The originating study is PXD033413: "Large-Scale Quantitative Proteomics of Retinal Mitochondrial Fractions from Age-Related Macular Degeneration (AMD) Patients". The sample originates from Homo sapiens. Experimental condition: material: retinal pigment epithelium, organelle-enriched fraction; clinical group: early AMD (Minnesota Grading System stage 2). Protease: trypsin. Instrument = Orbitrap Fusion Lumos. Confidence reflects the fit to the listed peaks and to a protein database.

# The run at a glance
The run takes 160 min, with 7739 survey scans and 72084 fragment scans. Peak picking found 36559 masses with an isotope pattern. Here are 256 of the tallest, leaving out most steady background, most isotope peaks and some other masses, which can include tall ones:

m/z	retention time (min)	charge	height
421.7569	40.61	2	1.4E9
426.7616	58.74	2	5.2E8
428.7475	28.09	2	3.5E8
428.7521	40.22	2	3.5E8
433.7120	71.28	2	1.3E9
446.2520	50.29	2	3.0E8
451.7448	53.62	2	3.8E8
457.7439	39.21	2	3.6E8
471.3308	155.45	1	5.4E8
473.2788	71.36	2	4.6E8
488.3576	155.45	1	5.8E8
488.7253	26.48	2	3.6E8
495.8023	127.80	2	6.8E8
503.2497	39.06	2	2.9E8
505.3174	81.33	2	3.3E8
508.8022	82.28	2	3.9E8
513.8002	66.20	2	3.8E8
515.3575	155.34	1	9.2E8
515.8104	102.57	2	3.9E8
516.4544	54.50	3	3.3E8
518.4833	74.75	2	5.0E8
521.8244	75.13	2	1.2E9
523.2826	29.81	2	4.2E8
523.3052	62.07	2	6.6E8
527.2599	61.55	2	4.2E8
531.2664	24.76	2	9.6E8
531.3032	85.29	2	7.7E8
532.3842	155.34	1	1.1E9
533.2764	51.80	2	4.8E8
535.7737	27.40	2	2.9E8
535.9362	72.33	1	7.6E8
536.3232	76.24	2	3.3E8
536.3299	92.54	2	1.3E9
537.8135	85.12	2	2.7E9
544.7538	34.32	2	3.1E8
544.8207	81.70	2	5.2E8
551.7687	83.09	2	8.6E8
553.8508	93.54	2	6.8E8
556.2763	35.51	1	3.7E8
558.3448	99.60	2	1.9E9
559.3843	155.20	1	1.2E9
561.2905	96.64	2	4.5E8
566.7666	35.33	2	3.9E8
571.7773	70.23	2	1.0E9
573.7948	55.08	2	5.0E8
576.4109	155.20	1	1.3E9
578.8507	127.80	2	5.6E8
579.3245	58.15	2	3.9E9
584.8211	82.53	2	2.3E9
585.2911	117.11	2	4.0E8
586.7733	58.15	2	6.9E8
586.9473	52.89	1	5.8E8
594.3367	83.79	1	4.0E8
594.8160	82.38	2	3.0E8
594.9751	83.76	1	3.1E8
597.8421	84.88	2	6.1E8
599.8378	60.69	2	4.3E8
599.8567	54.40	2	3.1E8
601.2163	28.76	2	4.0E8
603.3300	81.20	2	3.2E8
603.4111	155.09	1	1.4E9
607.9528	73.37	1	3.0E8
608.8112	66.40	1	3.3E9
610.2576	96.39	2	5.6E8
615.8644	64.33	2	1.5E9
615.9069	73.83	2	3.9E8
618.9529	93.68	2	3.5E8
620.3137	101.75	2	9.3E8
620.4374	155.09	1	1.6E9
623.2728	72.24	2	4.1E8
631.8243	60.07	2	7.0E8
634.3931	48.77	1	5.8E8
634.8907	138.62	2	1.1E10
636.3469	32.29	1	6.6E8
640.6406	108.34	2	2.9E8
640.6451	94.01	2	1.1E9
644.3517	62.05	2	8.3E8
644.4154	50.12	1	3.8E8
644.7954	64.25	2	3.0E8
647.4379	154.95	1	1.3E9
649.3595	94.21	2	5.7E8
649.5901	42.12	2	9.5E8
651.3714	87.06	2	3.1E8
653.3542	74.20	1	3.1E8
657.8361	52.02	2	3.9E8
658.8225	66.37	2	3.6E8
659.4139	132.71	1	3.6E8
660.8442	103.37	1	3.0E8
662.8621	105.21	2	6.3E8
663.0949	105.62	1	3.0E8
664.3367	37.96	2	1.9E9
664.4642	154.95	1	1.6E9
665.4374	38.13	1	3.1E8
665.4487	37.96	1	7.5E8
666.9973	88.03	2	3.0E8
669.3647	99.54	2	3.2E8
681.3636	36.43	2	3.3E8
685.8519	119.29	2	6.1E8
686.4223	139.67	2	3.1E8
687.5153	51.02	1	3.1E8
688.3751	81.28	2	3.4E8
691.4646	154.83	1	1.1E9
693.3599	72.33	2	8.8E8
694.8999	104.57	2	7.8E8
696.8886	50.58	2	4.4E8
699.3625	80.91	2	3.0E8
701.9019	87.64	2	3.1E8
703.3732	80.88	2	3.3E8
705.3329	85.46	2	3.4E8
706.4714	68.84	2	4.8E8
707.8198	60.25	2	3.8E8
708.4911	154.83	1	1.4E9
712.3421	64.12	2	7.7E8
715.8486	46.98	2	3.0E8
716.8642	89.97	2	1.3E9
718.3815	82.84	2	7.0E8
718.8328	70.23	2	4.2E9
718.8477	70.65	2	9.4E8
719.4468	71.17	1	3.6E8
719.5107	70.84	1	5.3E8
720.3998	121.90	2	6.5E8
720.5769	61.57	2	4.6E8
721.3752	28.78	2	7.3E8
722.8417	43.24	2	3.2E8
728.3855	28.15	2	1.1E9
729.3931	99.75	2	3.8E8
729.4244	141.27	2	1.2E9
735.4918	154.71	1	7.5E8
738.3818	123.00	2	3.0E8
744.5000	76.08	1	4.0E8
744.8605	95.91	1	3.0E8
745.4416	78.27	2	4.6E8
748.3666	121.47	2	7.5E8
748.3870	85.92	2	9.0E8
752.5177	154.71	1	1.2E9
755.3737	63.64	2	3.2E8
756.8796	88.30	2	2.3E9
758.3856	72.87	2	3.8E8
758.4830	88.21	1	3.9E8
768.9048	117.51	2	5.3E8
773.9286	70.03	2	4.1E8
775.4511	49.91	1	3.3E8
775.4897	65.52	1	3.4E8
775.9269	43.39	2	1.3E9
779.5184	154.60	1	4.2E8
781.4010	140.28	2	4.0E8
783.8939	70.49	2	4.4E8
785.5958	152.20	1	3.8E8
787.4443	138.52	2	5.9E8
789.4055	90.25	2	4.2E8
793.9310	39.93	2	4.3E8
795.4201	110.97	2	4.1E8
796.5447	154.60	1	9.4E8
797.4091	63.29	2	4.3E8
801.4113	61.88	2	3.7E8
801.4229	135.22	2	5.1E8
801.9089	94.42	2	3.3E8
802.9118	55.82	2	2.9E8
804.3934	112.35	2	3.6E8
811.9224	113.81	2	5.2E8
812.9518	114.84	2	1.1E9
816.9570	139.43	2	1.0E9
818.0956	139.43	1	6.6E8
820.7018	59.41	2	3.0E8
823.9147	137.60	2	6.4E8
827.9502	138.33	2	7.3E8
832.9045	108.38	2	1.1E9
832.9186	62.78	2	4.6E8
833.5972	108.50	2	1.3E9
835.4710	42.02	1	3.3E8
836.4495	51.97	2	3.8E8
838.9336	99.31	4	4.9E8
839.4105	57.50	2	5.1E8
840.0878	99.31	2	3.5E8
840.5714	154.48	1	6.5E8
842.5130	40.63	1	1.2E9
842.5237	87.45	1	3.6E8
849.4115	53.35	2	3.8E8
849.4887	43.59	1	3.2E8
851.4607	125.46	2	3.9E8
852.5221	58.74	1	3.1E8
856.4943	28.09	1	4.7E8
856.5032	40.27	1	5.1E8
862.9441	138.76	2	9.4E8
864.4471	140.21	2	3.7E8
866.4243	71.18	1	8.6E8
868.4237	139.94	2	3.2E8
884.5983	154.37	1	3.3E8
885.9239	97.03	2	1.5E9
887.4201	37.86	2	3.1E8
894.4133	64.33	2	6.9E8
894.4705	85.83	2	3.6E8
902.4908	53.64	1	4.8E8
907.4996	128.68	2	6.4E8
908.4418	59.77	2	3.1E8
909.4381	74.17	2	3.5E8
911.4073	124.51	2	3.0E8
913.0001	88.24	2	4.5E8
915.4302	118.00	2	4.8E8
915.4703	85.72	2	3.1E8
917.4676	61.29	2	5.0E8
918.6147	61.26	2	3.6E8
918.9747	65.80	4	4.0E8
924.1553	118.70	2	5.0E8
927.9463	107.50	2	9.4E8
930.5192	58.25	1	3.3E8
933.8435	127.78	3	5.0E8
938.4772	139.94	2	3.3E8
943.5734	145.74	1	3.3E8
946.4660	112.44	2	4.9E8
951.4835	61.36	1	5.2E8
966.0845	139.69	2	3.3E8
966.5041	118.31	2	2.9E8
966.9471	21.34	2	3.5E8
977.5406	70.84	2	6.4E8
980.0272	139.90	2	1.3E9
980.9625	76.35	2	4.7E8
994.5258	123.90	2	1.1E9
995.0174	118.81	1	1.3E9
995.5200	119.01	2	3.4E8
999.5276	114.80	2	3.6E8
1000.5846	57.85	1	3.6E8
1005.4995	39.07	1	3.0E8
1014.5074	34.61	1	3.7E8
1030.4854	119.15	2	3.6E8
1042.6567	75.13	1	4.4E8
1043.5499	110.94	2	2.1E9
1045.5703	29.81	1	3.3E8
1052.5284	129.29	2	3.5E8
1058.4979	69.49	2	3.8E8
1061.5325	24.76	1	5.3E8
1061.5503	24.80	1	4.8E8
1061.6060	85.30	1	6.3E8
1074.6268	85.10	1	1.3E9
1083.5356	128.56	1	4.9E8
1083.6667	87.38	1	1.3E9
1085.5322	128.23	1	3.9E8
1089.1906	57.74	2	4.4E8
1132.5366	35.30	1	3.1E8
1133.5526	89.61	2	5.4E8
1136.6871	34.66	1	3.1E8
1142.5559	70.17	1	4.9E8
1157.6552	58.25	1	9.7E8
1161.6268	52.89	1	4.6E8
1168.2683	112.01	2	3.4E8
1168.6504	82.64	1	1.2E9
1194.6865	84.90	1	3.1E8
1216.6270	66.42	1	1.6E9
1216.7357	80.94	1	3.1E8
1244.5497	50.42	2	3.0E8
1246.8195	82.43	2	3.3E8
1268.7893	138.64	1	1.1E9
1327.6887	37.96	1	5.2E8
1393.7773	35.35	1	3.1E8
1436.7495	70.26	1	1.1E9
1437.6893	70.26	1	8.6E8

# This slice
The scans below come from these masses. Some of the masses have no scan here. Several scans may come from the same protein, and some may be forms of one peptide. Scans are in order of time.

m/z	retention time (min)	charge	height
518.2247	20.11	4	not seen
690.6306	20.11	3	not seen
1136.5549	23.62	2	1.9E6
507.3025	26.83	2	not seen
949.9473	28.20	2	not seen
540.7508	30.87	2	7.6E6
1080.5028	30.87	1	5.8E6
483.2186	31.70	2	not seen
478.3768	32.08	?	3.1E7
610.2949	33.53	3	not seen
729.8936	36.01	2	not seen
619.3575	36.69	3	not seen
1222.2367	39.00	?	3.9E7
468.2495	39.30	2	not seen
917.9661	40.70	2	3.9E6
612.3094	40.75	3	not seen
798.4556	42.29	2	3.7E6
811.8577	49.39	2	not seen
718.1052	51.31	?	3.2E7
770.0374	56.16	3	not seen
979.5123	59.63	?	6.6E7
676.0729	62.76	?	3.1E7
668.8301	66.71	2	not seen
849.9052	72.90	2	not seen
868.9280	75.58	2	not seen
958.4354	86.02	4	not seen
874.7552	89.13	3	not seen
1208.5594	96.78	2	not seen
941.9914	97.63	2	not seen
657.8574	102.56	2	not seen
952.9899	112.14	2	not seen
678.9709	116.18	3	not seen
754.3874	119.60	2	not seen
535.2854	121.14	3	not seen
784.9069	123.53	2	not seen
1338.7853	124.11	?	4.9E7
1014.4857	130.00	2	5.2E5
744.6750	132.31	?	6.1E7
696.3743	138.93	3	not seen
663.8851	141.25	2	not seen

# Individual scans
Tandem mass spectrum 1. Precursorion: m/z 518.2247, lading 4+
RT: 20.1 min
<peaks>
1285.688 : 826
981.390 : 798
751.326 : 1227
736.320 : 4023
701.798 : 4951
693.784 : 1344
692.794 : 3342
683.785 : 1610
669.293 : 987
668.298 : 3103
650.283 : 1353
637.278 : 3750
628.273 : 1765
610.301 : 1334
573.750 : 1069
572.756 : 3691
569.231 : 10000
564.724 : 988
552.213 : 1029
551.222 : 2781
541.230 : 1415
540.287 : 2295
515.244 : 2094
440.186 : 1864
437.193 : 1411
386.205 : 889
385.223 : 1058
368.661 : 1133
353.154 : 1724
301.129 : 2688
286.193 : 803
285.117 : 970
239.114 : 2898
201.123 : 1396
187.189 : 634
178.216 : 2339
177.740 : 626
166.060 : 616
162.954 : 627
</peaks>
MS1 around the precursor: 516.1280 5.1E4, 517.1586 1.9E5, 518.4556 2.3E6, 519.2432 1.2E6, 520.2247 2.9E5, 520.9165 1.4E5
Putative peptide: THNSEVEEDDMDKHQQK (prob. 0.99)
Fragment ions: 540.287: y4, 515.244: y8²⁺, 572.756: y9²⁺, 637.278: y10²⁺, 701.798: y11²⁺, 751.326: y12²⁺, 239.114: b2, 353.154: b3, 440.186: b4, 569.231: b5, 285.117: b5²⁺, 668.298: b6, 386.205: y3-NH3, 628.273: y10-H2O²⁺, 692.794: y11-H2O²⁺, 551.222: b5-H2O, 552.213: b5-NH3, 650.283: b6-H2O

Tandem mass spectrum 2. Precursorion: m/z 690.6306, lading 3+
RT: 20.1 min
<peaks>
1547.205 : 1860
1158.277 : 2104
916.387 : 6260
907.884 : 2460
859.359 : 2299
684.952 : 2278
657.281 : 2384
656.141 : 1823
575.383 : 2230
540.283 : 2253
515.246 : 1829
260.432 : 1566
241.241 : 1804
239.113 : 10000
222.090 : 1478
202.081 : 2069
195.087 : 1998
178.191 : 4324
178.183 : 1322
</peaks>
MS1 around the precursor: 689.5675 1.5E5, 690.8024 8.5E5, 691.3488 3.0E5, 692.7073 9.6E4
Same neutral mass as scan 1, at another charge and at about the same time. Recurring here: that scan's b2, y4 and y8²⁺.
Putative peptide: THNSEVEEDDMDKHQQK (prob. 0.90)
Fragment ions: 540.283: y4, 515.246: y8²⁺, 859.359: y14²⁺, 916.387: y15²⁺, 239.113: b2, 907.884: y15-NH3²⁺, 684.952: prec-NH3³⁺, 202.081: int. NS

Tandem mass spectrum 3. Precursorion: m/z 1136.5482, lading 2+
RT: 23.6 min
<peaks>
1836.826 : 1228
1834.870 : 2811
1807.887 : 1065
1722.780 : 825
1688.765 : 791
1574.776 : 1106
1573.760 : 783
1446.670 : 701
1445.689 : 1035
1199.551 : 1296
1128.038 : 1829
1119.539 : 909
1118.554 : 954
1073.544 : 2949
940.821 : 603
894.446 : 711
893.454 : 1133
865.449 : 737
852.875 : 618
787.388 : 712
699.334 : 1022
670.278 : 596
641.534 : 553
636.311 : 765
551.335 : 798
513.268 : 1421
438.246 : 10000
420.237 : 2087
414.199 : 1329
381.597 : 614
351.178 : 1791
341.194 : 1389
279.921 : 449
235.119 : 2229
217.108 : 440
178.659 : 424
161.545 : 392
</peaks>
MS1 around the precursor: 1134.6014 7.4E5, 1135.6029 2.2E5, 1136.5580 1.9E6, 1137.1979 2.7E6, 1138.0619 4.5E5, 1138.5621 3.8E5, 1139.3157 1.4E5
Putative peptide: VAENVADKNEEPSSNHIPHGK (prob. 0.90)
Fragment ions: 341.194: y3, 438.246: y4, 551.335: y5, 1073.544: y10, 1445.689: y13, 1573.760: y14, 787.388: y14²⁺, 1688.765: y15, 414.199: b4, 513.268: b5, 699.334: b7, 1199.551: b11, 1834.870: b17, 420.237: y4-H2O, 852.875: b16-NH3²⁺, 1128.038: prec-NH3²⁺, 235.119: int. PH, 636.311: int. PSSNHI, 1574.776: y14 M+1

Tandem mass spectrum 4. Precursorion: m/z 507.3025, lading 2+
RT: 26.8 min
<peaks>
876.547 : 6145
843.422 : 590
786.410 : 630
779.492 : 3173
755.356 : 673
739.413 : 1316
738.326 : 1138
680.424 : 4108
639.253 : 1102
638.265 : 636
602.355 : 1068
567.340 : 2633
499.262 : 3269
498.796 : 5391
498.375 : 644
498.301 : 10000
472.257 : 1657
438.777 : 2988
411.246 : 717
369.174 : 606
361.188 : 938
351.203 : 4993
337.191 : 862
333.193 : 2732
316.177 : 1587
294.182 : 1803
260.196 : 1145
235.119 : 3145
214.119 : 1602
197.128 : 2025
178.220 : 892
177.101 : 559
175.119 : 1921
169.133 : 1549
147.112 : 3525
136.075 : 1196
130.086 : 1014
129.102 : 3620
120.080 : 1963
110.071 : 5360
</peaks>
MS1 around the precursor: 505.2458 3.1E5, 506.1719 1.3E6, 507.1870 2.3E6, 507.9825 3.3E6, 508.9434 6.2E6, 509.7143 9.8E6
Putative peptide: HPVIGVHVR (prob. 0.99)
Fragment ions: 175.119: y1, 411.246: y3, 567.340: y5, 680.424: y6, 779.492: y7, 876.547: y8, 438.777: y8²⁺, 235.119: b2, 316.177: b3-H2O, 498.301: prec-H2O²⁺, 498.796: prec-NH3²⁺, 169.133: int. PV-CO, 197.128: int. PV, 110.071: immonium H

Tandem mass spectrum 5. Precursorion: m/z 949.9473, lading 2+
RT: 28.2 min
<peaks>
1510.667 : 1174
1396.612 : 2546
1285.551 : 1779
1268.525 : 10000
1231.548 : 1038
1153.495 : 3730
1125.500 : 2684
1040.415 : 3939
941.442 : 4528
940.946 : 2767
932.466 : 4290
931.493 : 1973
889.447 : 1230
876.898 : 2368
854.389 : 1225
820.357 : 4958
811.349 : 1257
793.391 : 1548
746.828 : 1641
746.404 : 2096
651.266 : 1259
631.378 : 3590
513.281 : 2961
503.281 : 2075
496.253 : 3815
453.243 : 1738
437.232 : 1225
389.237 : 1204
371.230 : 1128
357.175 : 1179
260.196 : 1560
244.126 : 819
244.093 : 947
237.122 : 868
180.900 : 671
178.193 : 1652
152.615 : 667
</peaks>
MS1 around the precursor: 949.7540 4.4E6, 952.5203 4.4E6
Putative peptide: TYDRDNSGMIDKNELK (prob. 0.99)
Fragment ions: 260.196: y2, 389.237: y3, 503.281: y4, 631.378: y5, 746.404: y6, 651.266: b5, 1040.415: b9, 1153.495: b10, 1268.525: b11, 1396.612: b12, 1510.667: b13, 820.357: b14²⁺, 876.898: b15²⁺, 371.230: y3-H2O, 746.828: b13-H2O²⁺, 811.349: b14-H2O²⁺, 237.122: a2, 1125.500: a10, 940.946: prec-H2O²⁺, 941.442: prec-NH3²⁺, 244.093: int. NE, 357.175: int. NEL

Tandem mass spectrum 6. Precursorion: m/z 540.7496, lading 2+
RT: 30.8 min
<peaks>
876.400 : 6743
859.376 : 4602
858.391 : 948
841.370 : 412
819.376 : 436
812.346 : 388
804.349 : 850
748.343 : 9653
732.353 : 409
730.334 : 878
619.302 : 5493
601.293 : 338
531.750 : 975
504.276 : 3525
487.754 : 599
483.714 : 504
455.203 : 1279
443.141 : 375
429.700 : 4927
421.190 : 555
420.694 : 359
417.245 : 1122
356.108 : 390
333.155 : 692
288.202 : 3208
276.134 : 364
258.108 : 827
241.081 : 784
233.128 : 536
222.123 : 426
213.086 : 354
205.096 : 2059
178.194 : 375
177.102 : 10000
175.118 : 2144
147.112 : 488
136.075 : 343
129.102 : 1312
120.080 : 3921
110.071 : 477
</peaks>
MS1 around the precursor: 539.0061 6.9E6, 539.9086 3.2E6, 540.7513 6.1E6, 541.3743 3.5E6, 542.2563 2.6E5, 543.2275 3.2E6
Putative peptide: GFQEDSEIR (prob. 0.99)
Fragment ions: 175.118: y1, 288.202: y2, 417.245: y3, 504.276: y4, 619.302: y5, 748.343: y6, 876.400: y7, 205.096: b2, 333.155: b3, 601.293: y5-H2O, 730.334: y6-H2O, 858.391: y7-H2O, 859.376: y7-NH3, 429.700: y7-H2O²⁺, 177.102: a2, 258.108: int. QE, 276.134: int. FQ, 120.080: immonium F

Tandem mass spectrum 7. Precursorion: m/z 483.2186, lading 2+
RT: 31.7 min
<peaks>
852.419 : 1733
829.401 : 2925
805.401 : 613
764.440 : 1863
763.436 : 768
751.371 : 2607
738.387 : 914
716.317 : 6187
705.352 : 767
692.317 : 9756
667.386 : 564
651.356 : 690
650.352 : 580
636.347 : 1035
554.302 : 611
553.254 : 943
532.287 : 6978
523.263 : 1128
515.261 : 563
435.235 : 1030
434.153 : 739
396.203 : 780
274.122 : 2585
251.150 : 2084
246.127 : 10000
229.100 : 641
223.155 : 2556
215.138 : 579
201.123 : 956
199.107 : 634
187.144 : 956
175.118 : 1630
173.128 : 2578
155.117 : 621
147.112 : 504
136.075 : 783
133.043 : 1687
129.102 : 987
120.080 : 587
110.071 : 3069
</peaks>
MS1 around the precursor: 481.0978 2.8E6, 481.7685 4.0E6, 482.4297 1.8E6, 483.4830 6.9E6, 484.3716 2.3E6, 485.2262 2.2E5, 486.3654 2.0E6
Putative peptide: C[Carbamidomethyl]IC[Carbamidomethyl]PPYR (prob. 0.99)
Fragment ions: 175.118: y1, 435.235: y3, 532.287: y4, 692.317: y5, 805.401: y6, 274.122: b2, 434.153: b3, 515.261: y4-NH3, 133.043: a1, 246.127: a2, 136.075: immonium Y

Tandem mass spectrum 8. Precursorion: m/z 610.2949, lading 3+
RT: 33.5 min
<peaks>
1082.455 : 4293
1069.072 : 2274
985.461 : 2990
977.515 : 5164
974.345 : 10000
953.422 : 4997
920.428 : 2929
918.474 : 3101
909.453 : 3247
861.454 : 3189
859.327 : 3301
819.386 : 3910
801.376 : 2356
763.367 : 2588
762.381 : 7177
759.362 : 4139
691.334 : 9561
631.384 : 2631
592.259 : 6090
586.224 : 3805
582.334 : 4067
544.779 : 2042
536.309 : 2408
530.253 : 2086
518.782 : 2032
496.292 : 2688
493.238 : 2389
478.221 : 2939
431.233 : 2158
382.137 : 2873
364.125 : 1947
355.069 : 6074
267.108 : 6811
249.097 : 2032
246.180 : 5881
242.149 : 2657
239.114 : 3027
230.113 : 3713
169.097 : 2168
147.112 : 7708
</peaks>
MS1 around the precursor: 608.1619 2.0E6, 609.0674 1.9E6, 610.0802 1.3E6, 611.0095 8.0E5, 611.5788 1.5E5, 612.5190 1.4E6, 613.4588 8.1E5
Putative peptide: KTC[Carbamidomethyl]TTVAFTQVNSEDK (prob. 0.90)
Fragment ions: 147.112: y1, 478.221: y4, 592.259: y5, 819.386: y7, 920.428: y8, 691.334: b6, 762.381: b7, 909.453: b8, 801.376: y7-H2O

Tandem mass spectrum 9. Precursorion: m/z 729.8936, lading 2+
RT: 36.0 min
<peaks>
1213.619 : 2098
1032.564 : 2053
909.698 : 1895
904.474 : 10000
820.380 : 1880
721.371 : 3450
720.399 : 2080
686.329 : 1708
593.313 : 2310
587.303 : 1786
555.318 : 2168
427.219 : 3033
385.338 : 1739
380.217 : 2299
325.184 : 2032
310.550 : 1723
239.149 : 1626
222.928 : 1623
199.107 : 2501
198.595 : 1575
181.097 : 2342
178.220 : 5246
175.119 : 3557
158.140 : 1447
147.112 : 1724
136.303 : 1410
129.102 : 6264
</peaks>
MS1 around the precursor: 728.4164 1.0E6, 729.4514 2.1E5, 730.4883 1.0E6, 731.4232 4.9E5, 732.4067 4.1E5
Putative peptide: PTLDKPSPETFVK (prob. 0.99)
Fragment ions: 147.112: y1, 720.399: y6, 904.474: y8, 1032.564: y9, 199.107: b2, 427.219: b4, 555.318: b5, 1213.619: b11, 129.102: y1-H2O, 181.097: b2-H2O, 721.371: prec-NH3²⁺

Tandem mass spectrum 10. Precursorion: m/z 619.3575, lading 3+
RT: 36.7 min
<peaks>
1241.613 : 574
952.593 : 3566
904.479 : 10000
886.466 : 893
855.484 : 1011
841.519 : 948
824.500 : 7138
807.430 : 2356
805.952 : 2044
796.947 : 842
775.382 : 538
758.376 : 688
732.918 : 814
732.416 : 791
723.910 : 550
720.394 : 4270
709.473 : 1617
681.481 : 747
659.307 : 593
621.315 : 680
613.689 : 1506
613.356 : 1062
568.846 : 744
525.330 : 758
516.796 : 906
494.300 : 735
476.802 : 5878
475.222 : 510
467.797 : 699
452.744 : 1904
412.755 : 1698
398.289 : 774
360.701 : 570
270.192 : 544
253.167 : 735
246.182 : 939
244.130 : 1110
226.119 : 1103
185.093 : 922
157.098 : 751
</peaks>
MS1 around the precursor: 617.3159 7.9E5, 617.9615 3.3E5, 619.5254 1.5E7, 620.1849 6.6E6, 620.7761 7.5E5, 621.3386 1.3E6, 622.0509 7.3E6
Compared with scan 9, the neutral mass is about 397.28 Da heavier. The peaks in common include scan 9's y6 and y8. Moved by the same mass: that scan's b4 to 824.500 (b7 here), b5 to 952.593 (b8 here).
Putative peptide: IRKPTLDKPSPETFVK (prob. 0.99)
Fragment ions: 246.182: y2, 494.300: y4, 720.394: y6, 360.701: y6²⁺, 807.430: y7, 904.479: y8, 452.744: y8²⁺, 516.796: y9²⁺, 270.192: b2, 398.289: b3, 709.473: b6, 824.500: b7, 412.755: b7²⁺, 952.593: b8, 476.802: b8²⁺, 525.330: b9²⁺, 568.846: b10²⁺, 732.416: b13²⁺, 805.952: b14²⁺, 855.484: b15²⁺, 886.466: y8-H2O, 253.167: b2-NH3, 467.797: b8-H2O²⁺, 723.910: b13-NH3²⁺, 796.947: b14-H2O²⁺, 681.481: a6, 613.356: prec-H2O³⁺, 613.689: prec-NH3³⁺, 157.098: int. PS-CO, 185.093: int. PS, 244.130: int. DK, 475.222: int. PETF, 659.307: int. PSPETF, 732.918: b13²⁺ M+1

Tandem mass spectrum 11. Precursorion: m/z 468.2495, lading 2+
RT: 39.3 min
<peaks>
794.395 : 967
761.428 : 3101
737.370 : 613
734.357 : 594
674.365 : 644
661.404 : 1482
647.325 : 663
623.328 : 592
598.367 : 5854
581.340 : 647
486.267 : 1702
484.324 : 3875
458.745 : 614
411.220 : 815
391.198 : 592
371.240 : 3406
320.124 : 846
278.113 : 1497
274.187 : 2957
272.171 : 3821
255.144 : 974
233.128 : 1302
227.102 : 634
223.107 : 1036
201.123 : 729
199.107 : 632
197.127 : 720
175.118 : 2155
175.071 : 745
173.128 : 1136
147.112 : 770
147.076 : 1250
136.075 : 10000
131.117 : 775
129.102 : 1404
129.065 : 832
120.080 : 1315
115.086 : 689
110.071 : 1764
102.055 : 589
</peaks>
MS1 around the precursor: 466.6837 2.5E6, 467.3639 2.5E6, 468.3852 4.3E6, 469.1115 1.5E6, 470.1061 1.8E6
Putative peptide: SSYNLVPR (prob. 0.99)
Fragment ions: 175.118: y1, 272.171: y2, 371.240: y3, 484.324: y4, 598.367: y5, 761.428: y6, 175.071: b2, 255.144: y2-NH3, 581.340: y5-NH3, 320.124: b3-H2O, 147.076: a2, 197.127: int. VP, 278.113: int. YN, 391.198: int. YNL, 136.075: immonium Y

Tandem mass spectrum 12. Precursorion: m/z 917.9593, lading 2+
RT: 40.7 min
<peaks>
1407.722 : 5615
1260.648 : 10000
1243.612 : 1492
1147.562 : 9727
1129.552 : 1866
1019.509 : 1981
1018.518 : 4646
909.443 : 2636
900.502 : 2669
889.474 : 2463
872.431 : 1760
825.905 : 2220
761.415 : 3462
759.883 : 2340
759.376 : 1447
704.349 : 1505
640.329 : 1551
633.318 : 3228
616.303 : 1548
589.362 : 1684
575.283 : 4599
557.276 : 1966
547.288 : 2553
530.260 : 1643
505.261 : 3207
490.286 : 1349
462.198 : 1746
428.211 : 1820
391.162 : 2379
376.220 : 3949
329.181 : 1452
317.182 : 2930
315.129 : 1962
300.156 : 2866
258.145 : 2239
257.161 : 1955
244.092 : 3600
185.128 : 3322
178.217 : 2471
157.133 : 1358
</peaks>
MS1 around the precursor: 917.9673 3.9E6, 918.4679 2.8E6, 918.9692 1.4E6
Putative peptide: LADQFLEEQKQETQK (prob. 0.99)
Fragment ions: 376.220: y3, 505.261: y4, 633.318: y5, 761.415: y6, 889.474: y7, 1018.518: y8, 1147.562: y9, 1260.648: y10, 1407.722: y11, 825.905: y13²⁺, 185.128: b2, 300.156: b3, 428.211: b4, 575.283: b5, 257.161: y2-H2O, 258.145: y2-NH3, 1129.552: y9-H2O, 1243.612: y10-NH3, 759.376: y12-H2O²⁺, 759.883: y12-NH3²⁺, 557.276: b5-H2O, 157.133: a2, 547.288: a5, 909.443: prec-NH3²⁺, 244.092: int. DQ, 315.129: int. ADQ, 391.162: int. DQF, 462.198: int. ADQF

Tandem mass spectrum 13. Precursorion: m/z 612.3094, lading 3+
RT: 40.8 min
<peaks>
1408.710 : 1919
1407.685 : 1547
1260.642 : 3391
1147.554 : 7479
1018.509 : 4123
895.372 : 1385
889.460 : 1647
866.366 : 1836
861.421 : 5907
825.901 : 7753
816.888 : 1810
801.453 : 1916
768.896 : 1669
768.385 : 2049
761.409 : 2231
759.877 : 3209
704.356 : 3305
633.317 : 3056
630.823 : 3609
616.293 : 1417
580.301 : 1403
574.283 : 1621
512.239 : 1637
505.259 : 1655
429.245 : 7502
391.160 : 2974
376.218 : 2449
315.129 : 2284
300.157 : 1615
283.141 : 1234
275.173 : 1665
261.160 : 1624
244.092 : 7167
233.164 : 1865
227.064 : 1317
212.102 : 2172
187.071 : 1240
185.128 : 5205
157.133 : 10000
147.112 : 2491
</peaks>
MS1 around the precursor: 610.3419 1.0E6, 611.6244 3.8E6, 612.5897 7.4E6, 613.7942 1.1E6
The same neutral mass as scan 12, in a different charge state and at about the same time. Recurring here: scan 12's y4, y5, y6, y7, y8, y9, y10 and y13²⁺.
Putative peptide: LADQFLEEQKQETQK (prob. 0.99)
Fragment ions: 147.112: y1, 275.173: y2, 376.218: y3, 505.259: y4, 633.317: y5, 761.409: y6, 889.460: y7, 1018.509: y8, 1147.554: y9, 574.283: y9²⁺, 1260.642: y10, 630.823: y10²⁺, 1407.685: y11, 704.356: y11²⁺, 768.385: y12²⁺, 825.901: y13²⁺, 861.421: y14²⁺, 185.128: b2, 300.157: b3, 616.293: y5-NH3, 759.877: y12-NH3²⁺, 816.888: y13-H2O²⁺, 157.133: a2, 187.071: int. AD, 233.164: int. FL-CO, 244.092: int. DQ, 261.160: int. FL, 315.129: int. ADQ, 391.160: int. DQF

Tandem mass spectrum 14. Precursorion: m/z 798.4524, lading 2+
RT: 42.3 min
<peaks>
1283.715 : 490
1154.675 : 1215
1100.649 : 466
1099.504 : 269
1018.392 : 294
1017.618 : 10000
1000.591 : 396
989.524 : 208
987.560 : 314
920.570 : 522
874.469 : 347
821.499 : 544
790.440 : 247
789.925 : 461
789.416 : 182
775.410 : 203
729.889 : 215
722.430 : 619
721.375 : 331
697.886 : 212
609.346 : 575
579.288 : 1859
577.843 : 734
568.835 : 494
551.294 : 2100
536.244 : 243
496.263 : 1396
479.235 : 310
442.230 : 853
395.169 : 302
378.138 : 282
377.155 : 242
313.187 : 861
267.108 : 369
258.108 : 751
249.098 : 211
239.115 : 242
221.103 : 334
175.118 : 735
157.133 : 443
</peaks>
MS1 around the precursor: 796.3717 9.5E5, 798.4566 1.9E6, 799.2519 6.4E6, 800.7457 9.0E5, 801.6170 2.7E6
Putative peptide: AIQEHPVVLLPSHR (prob. 0.99)
Fragment ions: 175.118: y1, 496.263: y4, 609.346: y5, 722.430: y6, 821.499: y7, 920.570: y8, 1017.618: y9, 1154.675: y10, 577.843: y10²⁺, 1283.715: y11, 313.187: b3, 442.230: b4, 579.288: b5, 775.410: b7, 987.560: b9, 1100.649: b10, 479.235: y4-NH3, 1000.591: y9-NH3, 568.835: y10-H2O²⁺, 697.886: y12-NH3²⁺, 157.133: a2, 551.294: a5, 239.115: int. EH-CO, 249.098: int. EH-H2O, 258.108: int. QE, 267.108: int. EH, 377.155: int. QEH-H2O, 395.169: int. QEH

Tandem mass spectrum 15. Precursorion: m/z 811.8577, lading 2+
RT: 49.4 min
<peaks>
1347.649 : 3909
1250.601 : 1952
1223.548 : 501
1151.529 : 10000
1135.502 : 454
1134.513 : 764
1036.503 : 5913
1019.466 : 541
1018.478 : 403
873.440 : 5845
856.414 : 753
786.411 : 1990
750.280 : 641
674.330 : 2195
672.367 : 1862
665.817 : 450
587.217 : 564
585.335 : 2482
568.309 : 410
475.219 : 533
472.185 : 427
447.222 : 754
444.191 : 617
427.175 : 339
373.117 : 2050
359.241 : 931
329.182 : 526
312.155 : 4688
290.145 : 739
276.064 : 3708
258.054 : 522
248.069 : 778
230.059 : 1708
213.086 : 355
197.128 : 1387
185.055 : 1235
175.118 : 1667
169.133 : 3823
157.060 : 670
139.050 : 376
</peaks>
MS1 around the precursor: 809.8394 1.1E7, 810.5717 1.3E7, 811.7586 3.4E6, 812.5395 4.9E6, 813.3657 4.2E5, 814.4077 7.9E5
Putative peptide: C[Carbamidomethyl]DPVDYSNSPEALR (prob. 0.99)
Fragment ions: 175.118: y1, 359.241: y3, 585.335: y5, 672.367: y6, 786.411: y7, 873.440: y8, 1036.503: y9, 1151.529: y10, 1250.601: y11, 1347.649: y12, 674.330: y12²⁺, 276.064: b2, 373.117: b3, 472.185: b4, 587.217: b5, 750.280: b6, 568.309: y5-NH3, 856.414: y8-NH3, 1134.513: y10-NH3, 665.817: y12-NH3²⁺, 258.054: b2-H2O, 248.069: a2, 444.191: a4, 169.133: int. PV-CO, 197.128: int. PV, 213.086: int. DP, 312.155: int. DPV, 475.219: int. PVDY

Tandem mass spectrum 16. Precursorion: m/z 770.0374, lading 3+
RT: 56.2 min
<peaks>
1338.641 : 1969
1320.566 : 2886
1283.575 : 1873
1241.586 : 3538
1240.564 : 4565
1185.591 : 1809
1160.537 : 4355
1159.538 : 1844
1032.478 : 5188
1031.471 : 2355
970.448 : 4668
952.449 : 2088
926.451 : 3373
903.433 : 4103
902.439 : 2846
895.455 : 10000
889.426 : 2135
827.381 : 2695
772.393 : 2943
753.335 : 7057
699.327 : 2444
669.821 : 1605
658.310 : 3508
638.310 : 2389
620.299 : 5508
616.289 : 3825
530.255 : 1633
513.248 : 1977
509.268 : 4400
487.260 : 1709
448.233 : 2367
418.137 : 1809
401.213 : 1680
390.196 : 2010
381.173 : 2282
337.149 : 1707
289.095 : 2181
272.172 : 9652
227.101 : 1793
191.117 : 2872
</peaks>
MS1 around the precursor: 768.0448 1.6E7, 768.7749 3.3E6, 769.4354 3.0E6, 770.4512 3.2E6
Putative peptide: RPADESNLSPSEVVQWSNHR (prob. 0.90)
Fragment ions: 513.248: y4, 699.327: y5, 827.381: y6, 926.451: y7, 1241.586: y10, 1338.641: y11, 669.821: y11²⁺, 970.448: b9, 1283.575: b12, 952.449: b9-H2O, 889.426: b16-H2O²⁺
Another precursor seems to contribute: AFC[Carbamidomethyl]QEMLQEEPR (2+), giving 401.213: y3, 530.255: y4, 658.310: y5, 1031.471: y8

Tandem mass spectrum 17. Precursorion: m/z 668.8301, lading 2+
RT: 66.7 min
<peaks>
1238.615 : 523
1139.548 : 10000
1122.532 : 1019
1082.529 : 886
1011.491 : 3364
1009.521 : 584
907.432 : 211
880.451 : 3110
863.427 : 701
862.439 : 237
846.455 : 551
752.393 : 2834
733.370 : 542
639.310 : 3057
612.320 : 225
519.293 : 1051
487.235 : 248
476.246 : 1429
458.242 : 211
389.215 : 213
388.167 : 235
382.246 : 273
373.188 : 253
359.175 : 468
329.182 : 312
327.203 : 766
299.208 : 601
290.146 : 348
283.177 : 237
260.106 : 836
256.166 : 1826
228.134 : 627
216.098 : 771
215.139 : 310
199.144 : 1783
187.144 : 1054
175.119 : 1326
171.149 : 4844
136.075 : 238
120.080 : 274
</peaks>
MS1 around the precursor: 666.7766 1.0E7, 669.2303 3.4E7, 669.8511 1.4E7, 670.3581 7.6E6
Putative peptide: TLSGAC[Carbamidomethyl]LDPGAFK (prob. 0.35); alternatively something unlisted (prob. 0.65)
Fragment ions: 519.293: y5, 907.432: y8, 1122.532: y11, 215.139: b2, 187.144: a2, 120.080: immonium F

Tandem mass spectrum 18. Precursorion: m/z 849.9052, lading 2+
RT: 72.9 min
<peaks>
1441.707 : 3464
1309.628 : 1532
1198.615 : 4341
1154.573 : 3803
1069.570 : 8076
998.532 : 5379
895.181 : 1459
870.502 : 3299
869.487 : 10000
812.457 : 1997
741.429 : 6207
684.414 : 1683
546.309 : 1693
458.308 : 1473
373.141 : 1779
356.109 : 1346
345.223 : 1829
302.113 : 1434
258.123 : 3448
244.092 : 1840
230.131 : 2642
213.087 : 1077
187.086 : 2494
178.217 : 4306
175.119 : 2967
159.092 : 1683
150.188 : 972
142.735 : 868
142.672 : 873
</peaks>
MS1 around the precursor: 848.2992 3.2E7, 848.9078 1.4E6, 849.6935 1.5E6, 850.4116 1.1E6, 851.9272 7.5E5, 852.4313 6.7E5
Putative peptide: AWDQEAEGAGPELGLR (prob. 0.99)
Fragment ions: 175.119: y1, 345.223: y3, 458.308: y4, 684.414: y6, 741.429: y7, 812.457: y8, 869.487: y9, 998.532: y10, 1069.570: y11, 1198.615: y12, 1441.707: y14, 258.123: b2, 1309.628: y13-NH3, 230.131: a2, 244.092: int. DQ, 302.113: int. WD, 159.092: immonium W

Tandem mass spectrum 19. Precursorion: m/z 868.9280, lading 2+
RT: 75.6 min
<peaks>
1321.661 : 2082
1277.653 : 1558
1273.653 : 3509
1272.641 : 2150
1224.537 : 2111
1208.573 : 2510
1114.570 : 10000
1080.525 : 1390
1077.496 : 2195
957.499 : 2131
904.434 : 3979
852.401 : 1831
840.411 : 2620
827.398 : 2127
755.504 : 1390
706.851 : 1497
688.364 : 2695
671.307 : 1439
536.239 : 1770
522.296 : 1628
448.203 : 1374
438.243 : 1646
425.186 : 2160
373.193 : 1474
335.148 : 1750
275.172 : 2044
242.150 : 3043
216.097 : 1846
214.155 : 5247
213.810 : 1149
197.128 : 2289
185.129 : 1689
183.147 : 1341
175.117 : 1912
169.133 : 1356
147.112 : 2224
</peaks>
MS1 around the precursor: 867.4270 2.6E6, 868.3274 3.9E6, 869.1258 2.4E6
Putative peptide: QLMSYPLSEGQLDQK (prob. 0.99)
Fragment ions: 147.112: y1, 275.172: y2, 688.364: y6, 904.434: y8, 1114.570: y10, 1277.653: y11, 242.150: b2, 373.193: b3, 214.155: a2

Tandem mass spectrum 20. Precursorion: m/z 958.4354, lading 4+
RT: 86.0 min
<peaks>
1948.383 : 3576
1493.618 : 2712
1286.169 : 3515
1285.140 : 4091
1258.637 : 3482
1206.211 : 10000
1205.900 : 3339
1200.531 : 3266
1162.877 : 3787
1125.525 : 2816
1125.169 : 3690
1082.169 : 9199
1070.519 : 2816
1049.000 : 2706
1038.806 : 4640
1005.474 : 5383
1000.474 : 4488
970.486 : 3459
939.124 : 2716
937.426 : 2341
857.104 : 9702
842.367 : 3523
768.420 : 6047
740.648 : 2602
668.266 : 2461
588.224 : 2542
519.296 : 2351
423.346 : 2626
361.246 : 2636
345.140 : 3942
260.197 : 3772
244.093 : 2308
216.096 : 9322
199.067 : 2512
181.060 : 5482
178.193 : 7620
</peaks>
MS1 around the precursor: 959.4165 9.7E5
Putative peptide: SQENEEDGEEDPDRYVC[Carbamidomethyl]SGVPGRPPGLEEELTLK (prob. 0.60); alternatively something unlisted (prob. 0.40)
Fragment ions: 260.197: y2, 361.246: y3, 768.420: y14²⁺, 1285.140: y23²⁺, 857.104: y23³⁺, 1000.474: y27³⁺, 1162.877: y31³⁺, 1205.900: y32³⁺, 216.096: b2, 345.140: b3, 588.224: b5

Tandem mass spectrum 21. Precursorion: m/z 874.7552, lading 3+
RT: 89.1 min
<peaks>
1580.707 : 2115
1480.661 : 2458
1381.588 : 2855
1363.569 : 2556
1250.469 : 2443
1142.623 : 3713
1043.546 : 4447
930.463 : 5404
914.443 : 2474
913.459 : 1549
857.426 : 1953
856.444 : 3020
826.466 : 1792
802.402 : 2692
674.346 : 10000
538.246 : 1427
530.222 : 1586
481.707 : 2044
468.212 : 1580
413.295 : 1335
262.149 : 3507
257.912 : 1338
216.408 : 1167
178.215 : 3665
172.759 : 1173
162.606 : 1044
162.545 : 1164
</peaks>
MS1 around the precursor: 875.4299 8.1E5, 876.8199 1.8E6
Putative peptide: [Acetyl]-MDPQNQHGSGSSLVVIQQPSLDSR (prob. 0.90)
Fragment ions: 262.149: y2, 674.346: y6, 802.402: y7, 930.463: y8, 1043.546: y9, 1142.623: y10, 1381.588: b13, 1480.661: b14, 856.444: y17-H2O²⁺, 1250.469: b12-H2O, 1363.569: b13-H2O

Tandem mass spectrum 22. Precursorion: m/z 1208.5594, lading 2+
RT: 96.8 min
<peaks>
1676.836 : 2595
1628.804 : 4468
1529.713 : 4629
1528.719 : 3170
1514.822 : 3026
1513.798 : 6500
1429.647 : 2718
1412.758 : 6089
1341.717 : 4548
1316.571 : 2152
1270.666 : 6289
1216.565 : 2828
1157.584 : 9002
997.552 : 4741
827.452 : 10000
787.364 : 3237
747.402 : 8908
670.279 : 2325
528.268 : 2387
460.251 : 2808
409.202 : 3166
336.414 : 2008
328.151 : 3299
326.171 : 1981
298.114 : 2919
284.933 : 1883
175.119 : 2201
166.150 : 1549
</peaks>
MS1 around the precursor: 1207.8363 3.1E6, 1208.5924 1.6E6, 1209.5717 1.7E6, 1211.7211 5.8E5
Putative peptide: NNSYTC[Carbamidomethyl]YTAAIC[Carbamidomethyl]GLPVHATFR (prob. 0.90)
Fragment ions: 175.119: y1, 827.452: y7, 997.552: y9, 1157.584: y10, 1270.666: y11, 1341.717: y12, 1412.758: y13, 1513.798: y14, 1676.836: y15, 298.114: b3-H2O
Another precursor seems to contribute: TPEVTC[Carbamidomethyl]VVVDVSHEDPEVQFK (2+), giving 328.151: b3, 528.268: b5, 747.402: y6, 787.364: b7, 1429.647: y12, 1528.719: y13

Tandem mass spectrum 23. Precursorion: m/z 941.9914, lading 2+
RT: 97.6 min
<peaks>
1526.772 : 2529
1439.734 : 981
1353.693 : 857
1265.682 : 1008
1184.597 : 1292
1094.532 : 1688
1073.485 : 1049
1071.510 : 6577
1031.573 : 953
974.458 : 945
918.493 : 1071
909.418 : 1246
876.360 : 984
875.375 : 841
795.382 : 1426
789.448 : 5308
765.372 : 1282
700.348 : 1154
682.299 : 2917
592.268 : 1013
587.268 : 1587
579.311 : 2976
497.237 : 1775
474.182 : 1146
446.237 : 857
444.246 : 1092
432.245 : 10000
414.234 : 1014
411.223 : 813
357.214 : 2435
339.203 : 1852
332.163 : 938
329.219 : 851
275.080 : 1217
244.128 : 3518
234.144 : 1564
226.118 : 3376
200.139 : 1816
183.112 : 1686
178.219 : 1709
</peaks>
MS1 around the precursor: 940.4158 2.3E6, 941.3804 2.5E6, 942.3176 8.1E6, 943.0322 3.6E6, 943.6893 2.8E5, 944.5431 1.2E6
Putative peptide: DKISSSSFIEPIFPTSK (prob. 0.99)
Fragment ions: 234.144: y2, 432.245: y4, 579.311: y5, 789.448: y7, 918.493: y8, 1031.573: y9, 1265.682: y11, 1439.734: y13, 1526.772: y14, 244.128: b2, 357.214: b3, 444.246: b4, 1094.532: b10, 414.234: y4-H2O, 226.118: b2-H2O, 339.203: b3-H2O, 329.219: a3

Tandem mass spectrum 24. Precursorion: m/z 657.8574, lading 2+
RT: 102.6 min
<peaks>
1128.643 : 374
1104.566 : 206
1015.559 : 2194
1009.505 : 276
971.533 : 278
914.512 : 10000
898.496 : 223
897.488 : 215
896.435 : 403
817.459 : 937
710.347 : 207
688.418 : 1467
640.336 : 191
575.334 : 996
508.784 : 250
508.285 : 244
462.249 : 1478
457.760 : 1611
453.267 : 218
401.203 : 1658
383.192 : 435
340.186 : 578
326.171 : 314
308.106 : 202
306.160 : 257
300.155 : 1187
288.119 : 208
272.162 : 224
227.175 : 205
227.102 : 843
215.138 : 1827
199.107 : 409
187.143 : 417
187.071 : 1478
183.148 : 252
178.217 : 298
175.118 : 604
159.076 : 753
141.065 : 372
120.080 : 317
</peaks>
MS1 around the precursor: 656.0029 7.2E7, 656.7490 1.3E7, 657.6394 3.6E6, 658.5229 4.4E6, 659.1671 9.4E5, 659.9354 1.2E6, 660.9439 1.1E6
Putative peptide: GEITPELLGVMR (prob. 0.99)
Fragment ions: 175.118: y1, 306.160: y2, 462.249: y4, 575.334: y5, 688.418: y6, 817.459: y7, 914.512: y8, 457.760: y8²⁺, 1015.559: y9, 508.285: y9²⁺, 1128.643: y10, 187.071: b2, 300.155: b3, 401.203: b4, 897.488: y8-NH3, 383.192: b4-H2O, 159.076: a2, 272.162: a3, 187.143: int. IT-CO, 199.107: int. TP, 215.138: int. IT, 227.102: int. PE, 227.175: int. LL, 340.186: int. PEL, 453.267: int. PELL, 508.784: y9²⁺ M+1, 898.496: y8-NH3 M+1

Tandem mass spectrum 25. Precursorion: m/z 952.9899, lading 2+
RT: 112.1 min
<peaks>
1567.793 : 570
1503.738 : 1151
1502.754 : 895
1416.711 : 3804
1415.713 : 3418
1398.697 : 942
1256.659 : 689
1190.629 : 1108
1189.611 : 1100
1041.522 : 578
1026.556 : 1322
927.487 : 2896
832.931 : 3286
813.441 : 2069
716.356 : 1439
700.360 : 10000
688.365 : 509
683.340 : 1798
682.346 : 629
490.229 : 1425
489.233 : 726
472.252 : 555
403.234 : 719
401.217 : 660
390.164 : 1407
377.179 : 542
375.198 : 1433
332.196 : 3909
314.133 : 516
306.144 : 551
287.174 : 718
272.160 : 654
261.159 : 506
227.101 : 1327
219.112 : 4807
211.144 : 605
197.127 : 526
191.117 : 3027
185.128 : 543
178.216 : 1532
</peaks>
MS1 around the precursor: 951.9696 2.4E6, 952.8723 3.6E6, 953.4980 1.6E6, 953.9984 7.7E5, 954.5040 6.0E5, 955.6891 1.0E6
Putative peptide: AFLASPEYVNLPIN[Deamidated]GNGK (prob. 0.95)
Fragment ions: 375.198: y4, 490.229: y5, 700.360: y7, 813.441: y8, 927.487: y9, 1026.556: y10, 1189.611: y11, 1415.713: y13, 1502.754: y14, 219.112: b2, 332.196: b3, 403.234: b4, 716.356: b7, 683.340: y7-NH3, 1398.697: y13-NH3, 472.252: b5-H2O, 191.117: a2, 688.365: a7, 185.128: int. LA, 211.144: int. LP, 227.101: int. PE, 261.159: int. FL, 272.160: int. LAS, 314.133: int. SPE, 377.179: int. YVN, 390.164: int. PEY, 489.233: int. PEYV, 1416.711: y13 M+1

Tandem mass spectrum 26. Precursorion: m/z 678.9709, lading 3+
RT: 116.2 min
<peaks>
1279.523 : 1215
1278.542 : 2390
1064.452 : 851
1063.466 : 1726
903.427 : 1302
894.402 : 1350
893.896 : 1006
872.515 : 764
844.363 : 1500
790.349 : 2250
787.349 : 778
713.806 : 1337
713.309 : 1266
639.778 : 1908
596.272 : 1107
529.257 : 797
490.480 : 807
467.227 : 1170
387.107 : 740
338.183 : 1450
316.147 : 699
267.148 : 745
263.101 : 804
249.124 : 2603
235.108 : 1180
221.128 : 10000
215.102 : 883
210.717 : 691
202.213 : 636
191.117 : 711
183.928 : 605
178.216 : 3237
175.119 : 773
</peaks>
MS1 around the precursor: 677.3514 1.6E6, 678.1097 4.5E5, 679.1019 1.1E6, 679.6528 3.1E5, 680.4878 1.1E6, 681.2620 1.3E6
Putative peptide: TFVDFFSQC[Carbamidomethyl]LH[Carbamidomethyl]EEYR (prob. 0.75); alternatively something unlisted (prob. 0.25)
Fragment ions: 175.119: y1, 338.183: y2, 467.227: y3, 596.272: y4, 790.349: y5, 903.427: y6, 1063.466: y7, 1278.542: y9, 639.778: y9²⁺, 713.309: y10²⁺, 844.363: y12²⁺, 893.896: y13²⁺, 249.124: b2, 221.128: a2, 215.102: int. VD, 235.108: int. FS, 263.101: int. DF, 713.806: y10²⁺ M+1, 894.402: y13²⁺ M+1

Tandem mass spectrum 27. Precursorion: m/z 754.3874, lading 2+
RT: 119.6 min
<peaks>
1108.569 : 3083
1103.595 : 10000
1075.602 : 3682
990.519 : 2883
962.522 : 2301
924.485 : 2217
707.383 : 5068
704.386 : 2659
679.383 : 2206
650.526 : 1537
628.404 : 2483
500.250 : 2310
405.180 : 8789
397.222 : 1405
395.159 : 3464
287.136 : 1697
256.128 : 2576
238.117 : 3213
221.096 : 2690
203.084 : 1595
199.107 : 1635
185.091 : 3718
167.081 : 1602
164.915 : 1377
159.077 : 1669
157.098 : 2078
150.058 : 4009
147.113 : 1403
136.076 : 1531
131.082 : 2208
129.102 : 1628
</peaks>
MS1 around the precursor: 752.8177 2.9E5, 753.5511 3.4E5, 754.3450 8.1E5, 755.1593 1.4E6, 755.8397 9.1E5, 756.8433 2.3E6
Putative peptide: SAQLGLHPWLPSAM (prob. 0.99)
Fragment ions: 150.058: y1, 221.096: y2, 405.180: y4, 1108.569: y10, 159.077: b2, 287.136: b3, 707.383: b7, 990.519: b9, 1103.595: b10, 203.084: y2-H2O, 500.250: y5-H2O, 131.082: a2, 962.522: a9, 1075.602: a10, 157.098: int. PS-CO, 167.081: int. PS-H2O, 185.091: int. PS, 238.117: int. PSA-H2O, 256.128: int. PSA, 397.222: int. PWL

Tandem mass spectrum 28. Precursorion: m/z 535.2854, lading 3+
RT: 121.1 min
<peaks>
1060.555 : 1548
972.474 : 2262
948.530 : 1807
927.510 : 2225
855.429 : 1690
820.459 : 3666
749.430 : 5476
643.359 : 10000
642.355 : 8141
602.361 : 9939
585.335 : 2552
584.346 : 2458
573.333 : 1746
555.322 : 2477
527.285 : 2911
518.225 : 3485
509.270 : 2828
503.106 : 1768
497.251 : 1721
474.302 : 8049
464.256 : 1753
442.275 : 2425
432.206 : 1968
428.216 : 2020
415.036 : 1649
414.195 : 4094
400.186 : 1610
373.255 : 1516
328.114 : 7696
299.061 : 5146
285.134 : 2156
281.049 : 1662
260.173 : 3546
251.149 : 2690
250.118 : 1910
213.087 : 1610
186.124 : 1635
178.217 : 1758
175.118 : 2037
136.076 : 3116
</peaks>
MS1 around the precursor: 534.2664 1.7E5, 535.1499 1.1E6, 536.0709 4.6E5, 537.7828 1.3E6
Putative peptide: EAINVEQAFQTIAR[Methyl] (prob. 0.65); alternatively something unlisted (prob. 0.35)
Fragment ions: 260.173: y2, 373.255: y3, 474.302: y4, 602.361: y5, 749.430: y6, 820.459: y7, 948.530: y8, 428.216: b4, 527.285: b5, 855.429: b8, 584.346: y5-H2O, 585.335: y5-NH3, 1060.555: y9-NH3, 509.270: b5-H2O

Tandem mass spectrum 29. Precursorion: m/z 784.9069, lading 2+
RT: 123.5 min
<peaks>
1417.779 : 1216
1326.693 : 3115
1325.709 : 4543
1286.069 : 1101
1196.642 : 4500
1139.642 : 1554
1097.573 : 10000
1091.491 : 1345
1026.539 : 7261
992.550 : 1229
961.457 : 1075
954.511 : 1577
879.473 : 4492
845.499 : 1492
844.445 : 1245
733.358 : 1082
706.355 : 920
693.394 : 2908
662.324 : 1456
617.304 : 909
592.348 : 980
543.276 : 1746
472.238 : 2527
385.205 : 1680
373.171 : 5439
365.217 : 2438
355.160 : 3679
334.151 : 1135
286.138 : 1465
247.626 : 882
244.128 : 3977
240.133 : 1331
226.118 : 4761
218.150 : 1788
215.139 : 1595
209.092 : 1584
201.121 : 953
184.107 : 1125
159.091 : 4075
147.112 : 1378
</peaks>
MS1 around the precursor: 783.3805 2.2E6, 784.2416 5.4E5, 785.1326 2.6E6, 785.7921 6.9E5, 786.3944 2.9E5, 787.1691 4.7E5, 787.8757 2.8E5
Putative peptide: DKEVAFWTNLFAK (prob. 0.99)
Fragment ions: 147.112: y1, 218.150: y2, 365.217: y3, 592.348: y5, 693.394: y6, 879.473: y7, 1026.539: y8, 1097.573: y9, 1196.642: y10, 244.128: b2, 373.171: b3, 472.238: b4, 543.276: b5, 201.121: y2-NH3, 226.118: b2-H2O, 355.160: b3-H2O, 159.091: immonium W

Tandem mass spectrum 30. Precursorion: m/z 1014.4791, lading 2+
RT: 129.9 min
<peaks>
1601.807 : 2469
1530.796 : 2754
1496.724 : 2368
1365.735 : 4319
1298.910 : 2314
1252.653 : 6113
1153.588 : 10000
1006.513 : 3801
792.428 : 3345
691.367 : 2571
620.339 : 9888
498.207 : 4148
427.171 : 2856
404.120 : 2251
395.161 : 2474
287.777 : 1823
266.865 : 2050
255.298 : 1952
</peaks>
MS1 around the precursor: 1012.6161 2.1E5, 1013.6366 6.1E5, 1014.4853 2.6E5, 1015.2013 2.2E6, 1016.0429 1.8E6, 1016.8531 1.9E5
Putative peptide: unassigned

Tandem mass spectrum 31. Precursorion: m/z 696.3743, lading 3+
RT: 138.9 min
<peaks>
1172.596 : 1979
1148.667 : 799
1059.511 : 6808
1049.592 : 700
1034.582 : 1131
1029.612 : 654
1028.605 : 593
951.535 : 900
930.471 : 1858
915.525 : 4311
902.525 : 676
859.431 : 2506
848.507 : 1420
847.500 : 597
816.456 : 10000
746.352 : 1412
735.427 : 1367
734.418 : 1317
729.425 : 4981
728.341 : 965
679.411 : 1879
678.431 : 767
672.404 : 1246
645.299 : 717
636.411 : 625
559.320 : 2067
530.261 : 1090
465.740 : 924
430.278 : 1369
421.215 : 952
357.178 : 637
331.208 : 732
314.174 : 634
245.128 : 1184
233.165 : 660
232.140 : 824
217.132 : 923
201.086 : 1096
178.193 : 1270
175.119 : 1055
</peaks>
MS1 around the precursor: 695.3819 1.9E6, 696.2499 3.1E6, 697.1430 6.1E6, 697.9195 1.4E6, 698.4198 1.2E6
Putative peptide: KAC[Carbamidomethyl]ADVTLAELVSGLEVVGR (prob. 0.99)
Fragment ions: 175.119: y1, 232.140: y2, 331.208: y3, 430.278: y4, 559.320: y5, 672.404: y6, 729.425: y7, 816.456: y8, 915.525: y9, 1028.605: y10, 645.299: b6, 746.352: b7, 859.431: b8, 930.471: b9, 465.740: b9²⁺, 1059.511: b10, 530.261: b10²⁺, 1172.596: b11, 728.341: b7-H2O, 421.215: b8-H2O²⁺, 201.086: int. AE, 1029.612: y10 M+1

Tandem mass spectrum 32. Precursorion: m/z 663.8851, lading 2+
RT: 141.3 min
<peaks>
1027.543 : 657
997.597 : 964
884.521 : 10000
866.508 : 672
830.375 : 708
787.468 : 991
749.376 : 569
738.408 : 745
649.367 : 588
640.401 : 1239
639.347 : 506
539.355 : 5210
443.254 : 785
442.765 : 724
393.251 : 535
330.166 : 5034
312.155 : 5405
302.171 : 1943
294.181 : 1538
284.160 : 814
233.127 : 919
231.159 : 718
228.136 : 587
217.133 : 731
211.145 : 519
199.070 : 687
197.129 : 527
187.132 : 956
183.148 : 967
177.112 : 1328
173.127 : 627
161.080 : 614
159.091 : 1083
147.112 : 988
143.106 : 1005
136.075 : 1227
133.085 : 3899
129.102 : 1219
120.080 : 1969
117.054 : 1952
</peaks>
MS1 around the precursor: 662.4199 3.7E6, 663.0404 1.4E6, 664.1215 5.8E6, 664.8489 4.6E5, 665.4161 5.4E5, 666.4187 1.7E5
Putative peptide: [Acetyl]-SSILPFTPPVVK (prob. 0.99)
Fragment ions: 147.112: y1, 539.355: y5, 640.401: y6, 787.468: y7, 884.521: y8, 442.765: y8²⁺, 997.597: y9, 330.166: b3, 129.102: y1-H2O, 866.508: y8-H2O, 199.070: b2-H2O, 312.155: b3-H2O, 302.171: a3, 183.148: int. LP-CO, 197.129: int. PV, 211.145: int. LP, 294.181: int. PPV, 393.251: int. PPVV, 639.347: int. PFTPPV, 120.080: immonium F

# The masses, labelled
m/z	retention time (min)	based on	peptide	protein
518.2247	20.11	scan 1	THNSEVEEDDMDKHQQK	JAG1
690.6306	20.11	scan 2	THNSEVEEDDMDKHQQK	JAG1
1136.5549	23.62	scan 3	VAENVADKNEEPSSNHIPHGK	GOLM2
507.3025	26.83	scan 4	HPVIGVHVR	FUT8
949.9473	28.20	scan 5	TYDRDNSGMIDKNELK	PDCD6
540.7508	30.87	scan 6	GFQEDSEIR	ATP13A1
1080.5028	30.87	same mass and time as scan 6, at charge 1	GFQEDSEIR	ATP13A1
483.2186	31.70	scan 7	C[Carbamidomethyl]IC[Carbamidomethyl]PPYR	TMEM9
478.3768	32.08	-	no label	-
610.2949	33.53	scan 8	KTC[Carbamidomethyl]TTVAFTQVNSEDK	RPL7A
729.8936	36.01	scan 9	PTLDKPSPETFVK	HSD17B12
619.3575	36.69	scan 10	IRKPTLDKPSPETFVK	HSD17B12
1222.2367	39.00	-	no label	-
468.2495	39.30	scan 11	SSYNLVPR	GNPAT
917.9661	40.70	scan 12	LADQFLEEQKQETQK	GOLM2
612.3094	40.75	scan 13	LADQFLEEQKQETQK	GOLM2
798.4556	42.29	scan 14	AIQEHPVVLLPSHR	GNPAT
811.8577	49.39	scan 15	C[Carbamidomethyl]DPVDYSNSPEALR	ELOVL1
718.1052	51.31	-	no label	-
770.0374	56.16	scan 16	RPADESNLSPSEVVQWSNHR	PPFIBP2
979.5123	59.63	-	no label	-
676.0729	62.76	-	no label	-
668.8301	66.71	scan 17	TLSGAC[Carbamidomethyl]LDPGAFK (only a guess)	ETFDH, if the peptide is right
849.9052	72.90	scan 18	AWDQEAEGAGPELGLR	ALDH16A1
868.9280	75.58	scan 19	QLMSYPLSEGQLDQK	CES1
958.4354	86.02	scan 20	SQENEEDGEEDPDRYVC[Carbamidomethyl]SGVPGRPPGLEEELTLK (uncertain)	PSEN2, if the peptide is right
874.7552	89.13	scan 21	[Acetyl]-MDPQNQHGSGSSLVVIQQPSLDSR	SPRY1
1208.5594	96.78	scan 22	NNSYTC[Carbamidomethyl]YTAAIC[Carbamidomethyl]GLPVHATFR	SLC20A2
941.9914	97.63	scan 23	DKISSSSFIEPIFPTSK	TMTC3
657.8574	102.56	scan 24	GEITPELLGVMR	GNAZ
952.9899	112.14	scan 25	AFLASPEYVNLPIN[Deamidated]GNGK	GSTP1
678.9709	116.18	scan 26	TFVDFFSQC[Carbamidomethyl]LH[Carbamidomethyl]EEYR (uncertain)	HSD17B12, if the peptide is right
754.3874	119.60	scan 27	SAQLGLHPWLPSAM	MT-ND5
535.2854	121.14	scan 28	EAINVEQAFQTIAR[Methyl] (uncertain)	RAB7A, if the peptide is right
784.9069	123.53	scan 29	DKEVAFWTNLFAK	CES1
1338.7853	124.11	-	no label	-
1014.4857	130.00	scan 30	no label	-
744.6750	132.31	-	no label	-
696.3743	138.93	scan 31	KAC[Carbamidomethyl]ADVTLAELVSGLEVVGR	GNB3
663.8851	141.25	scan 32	[Acetyl]-SSILPFTPPVVK	SMAD2

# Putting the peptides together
- Scans 3, 12 and 13: 2 peptides of Protein GOLM2 (GOLM2, Q6P4E1). These scans cover residues 183-197 and 220-240 of its 436 residues.
- Scans 9 and 10: 2 peptides of Very-long-chain 3-oxoacyl-CoA reductase (HSD17B12, Q53GQ0). These scans cover residues 242-257 of its 312 residues. Scan 26 may belong here too.
- Scans 11 and 14: 2 peptides of Dihydroxyacetone phosphate acyltransferase (GNPAT, O15228). These scans cover residues 150-163 and 345-352 of its 680 residues.
- Scans 19 and 29: 2 peptides of Liver carboxylesterase 1 (CES1, P23141). These scans cover residues 362-376 and 541-553 of its 567 residues.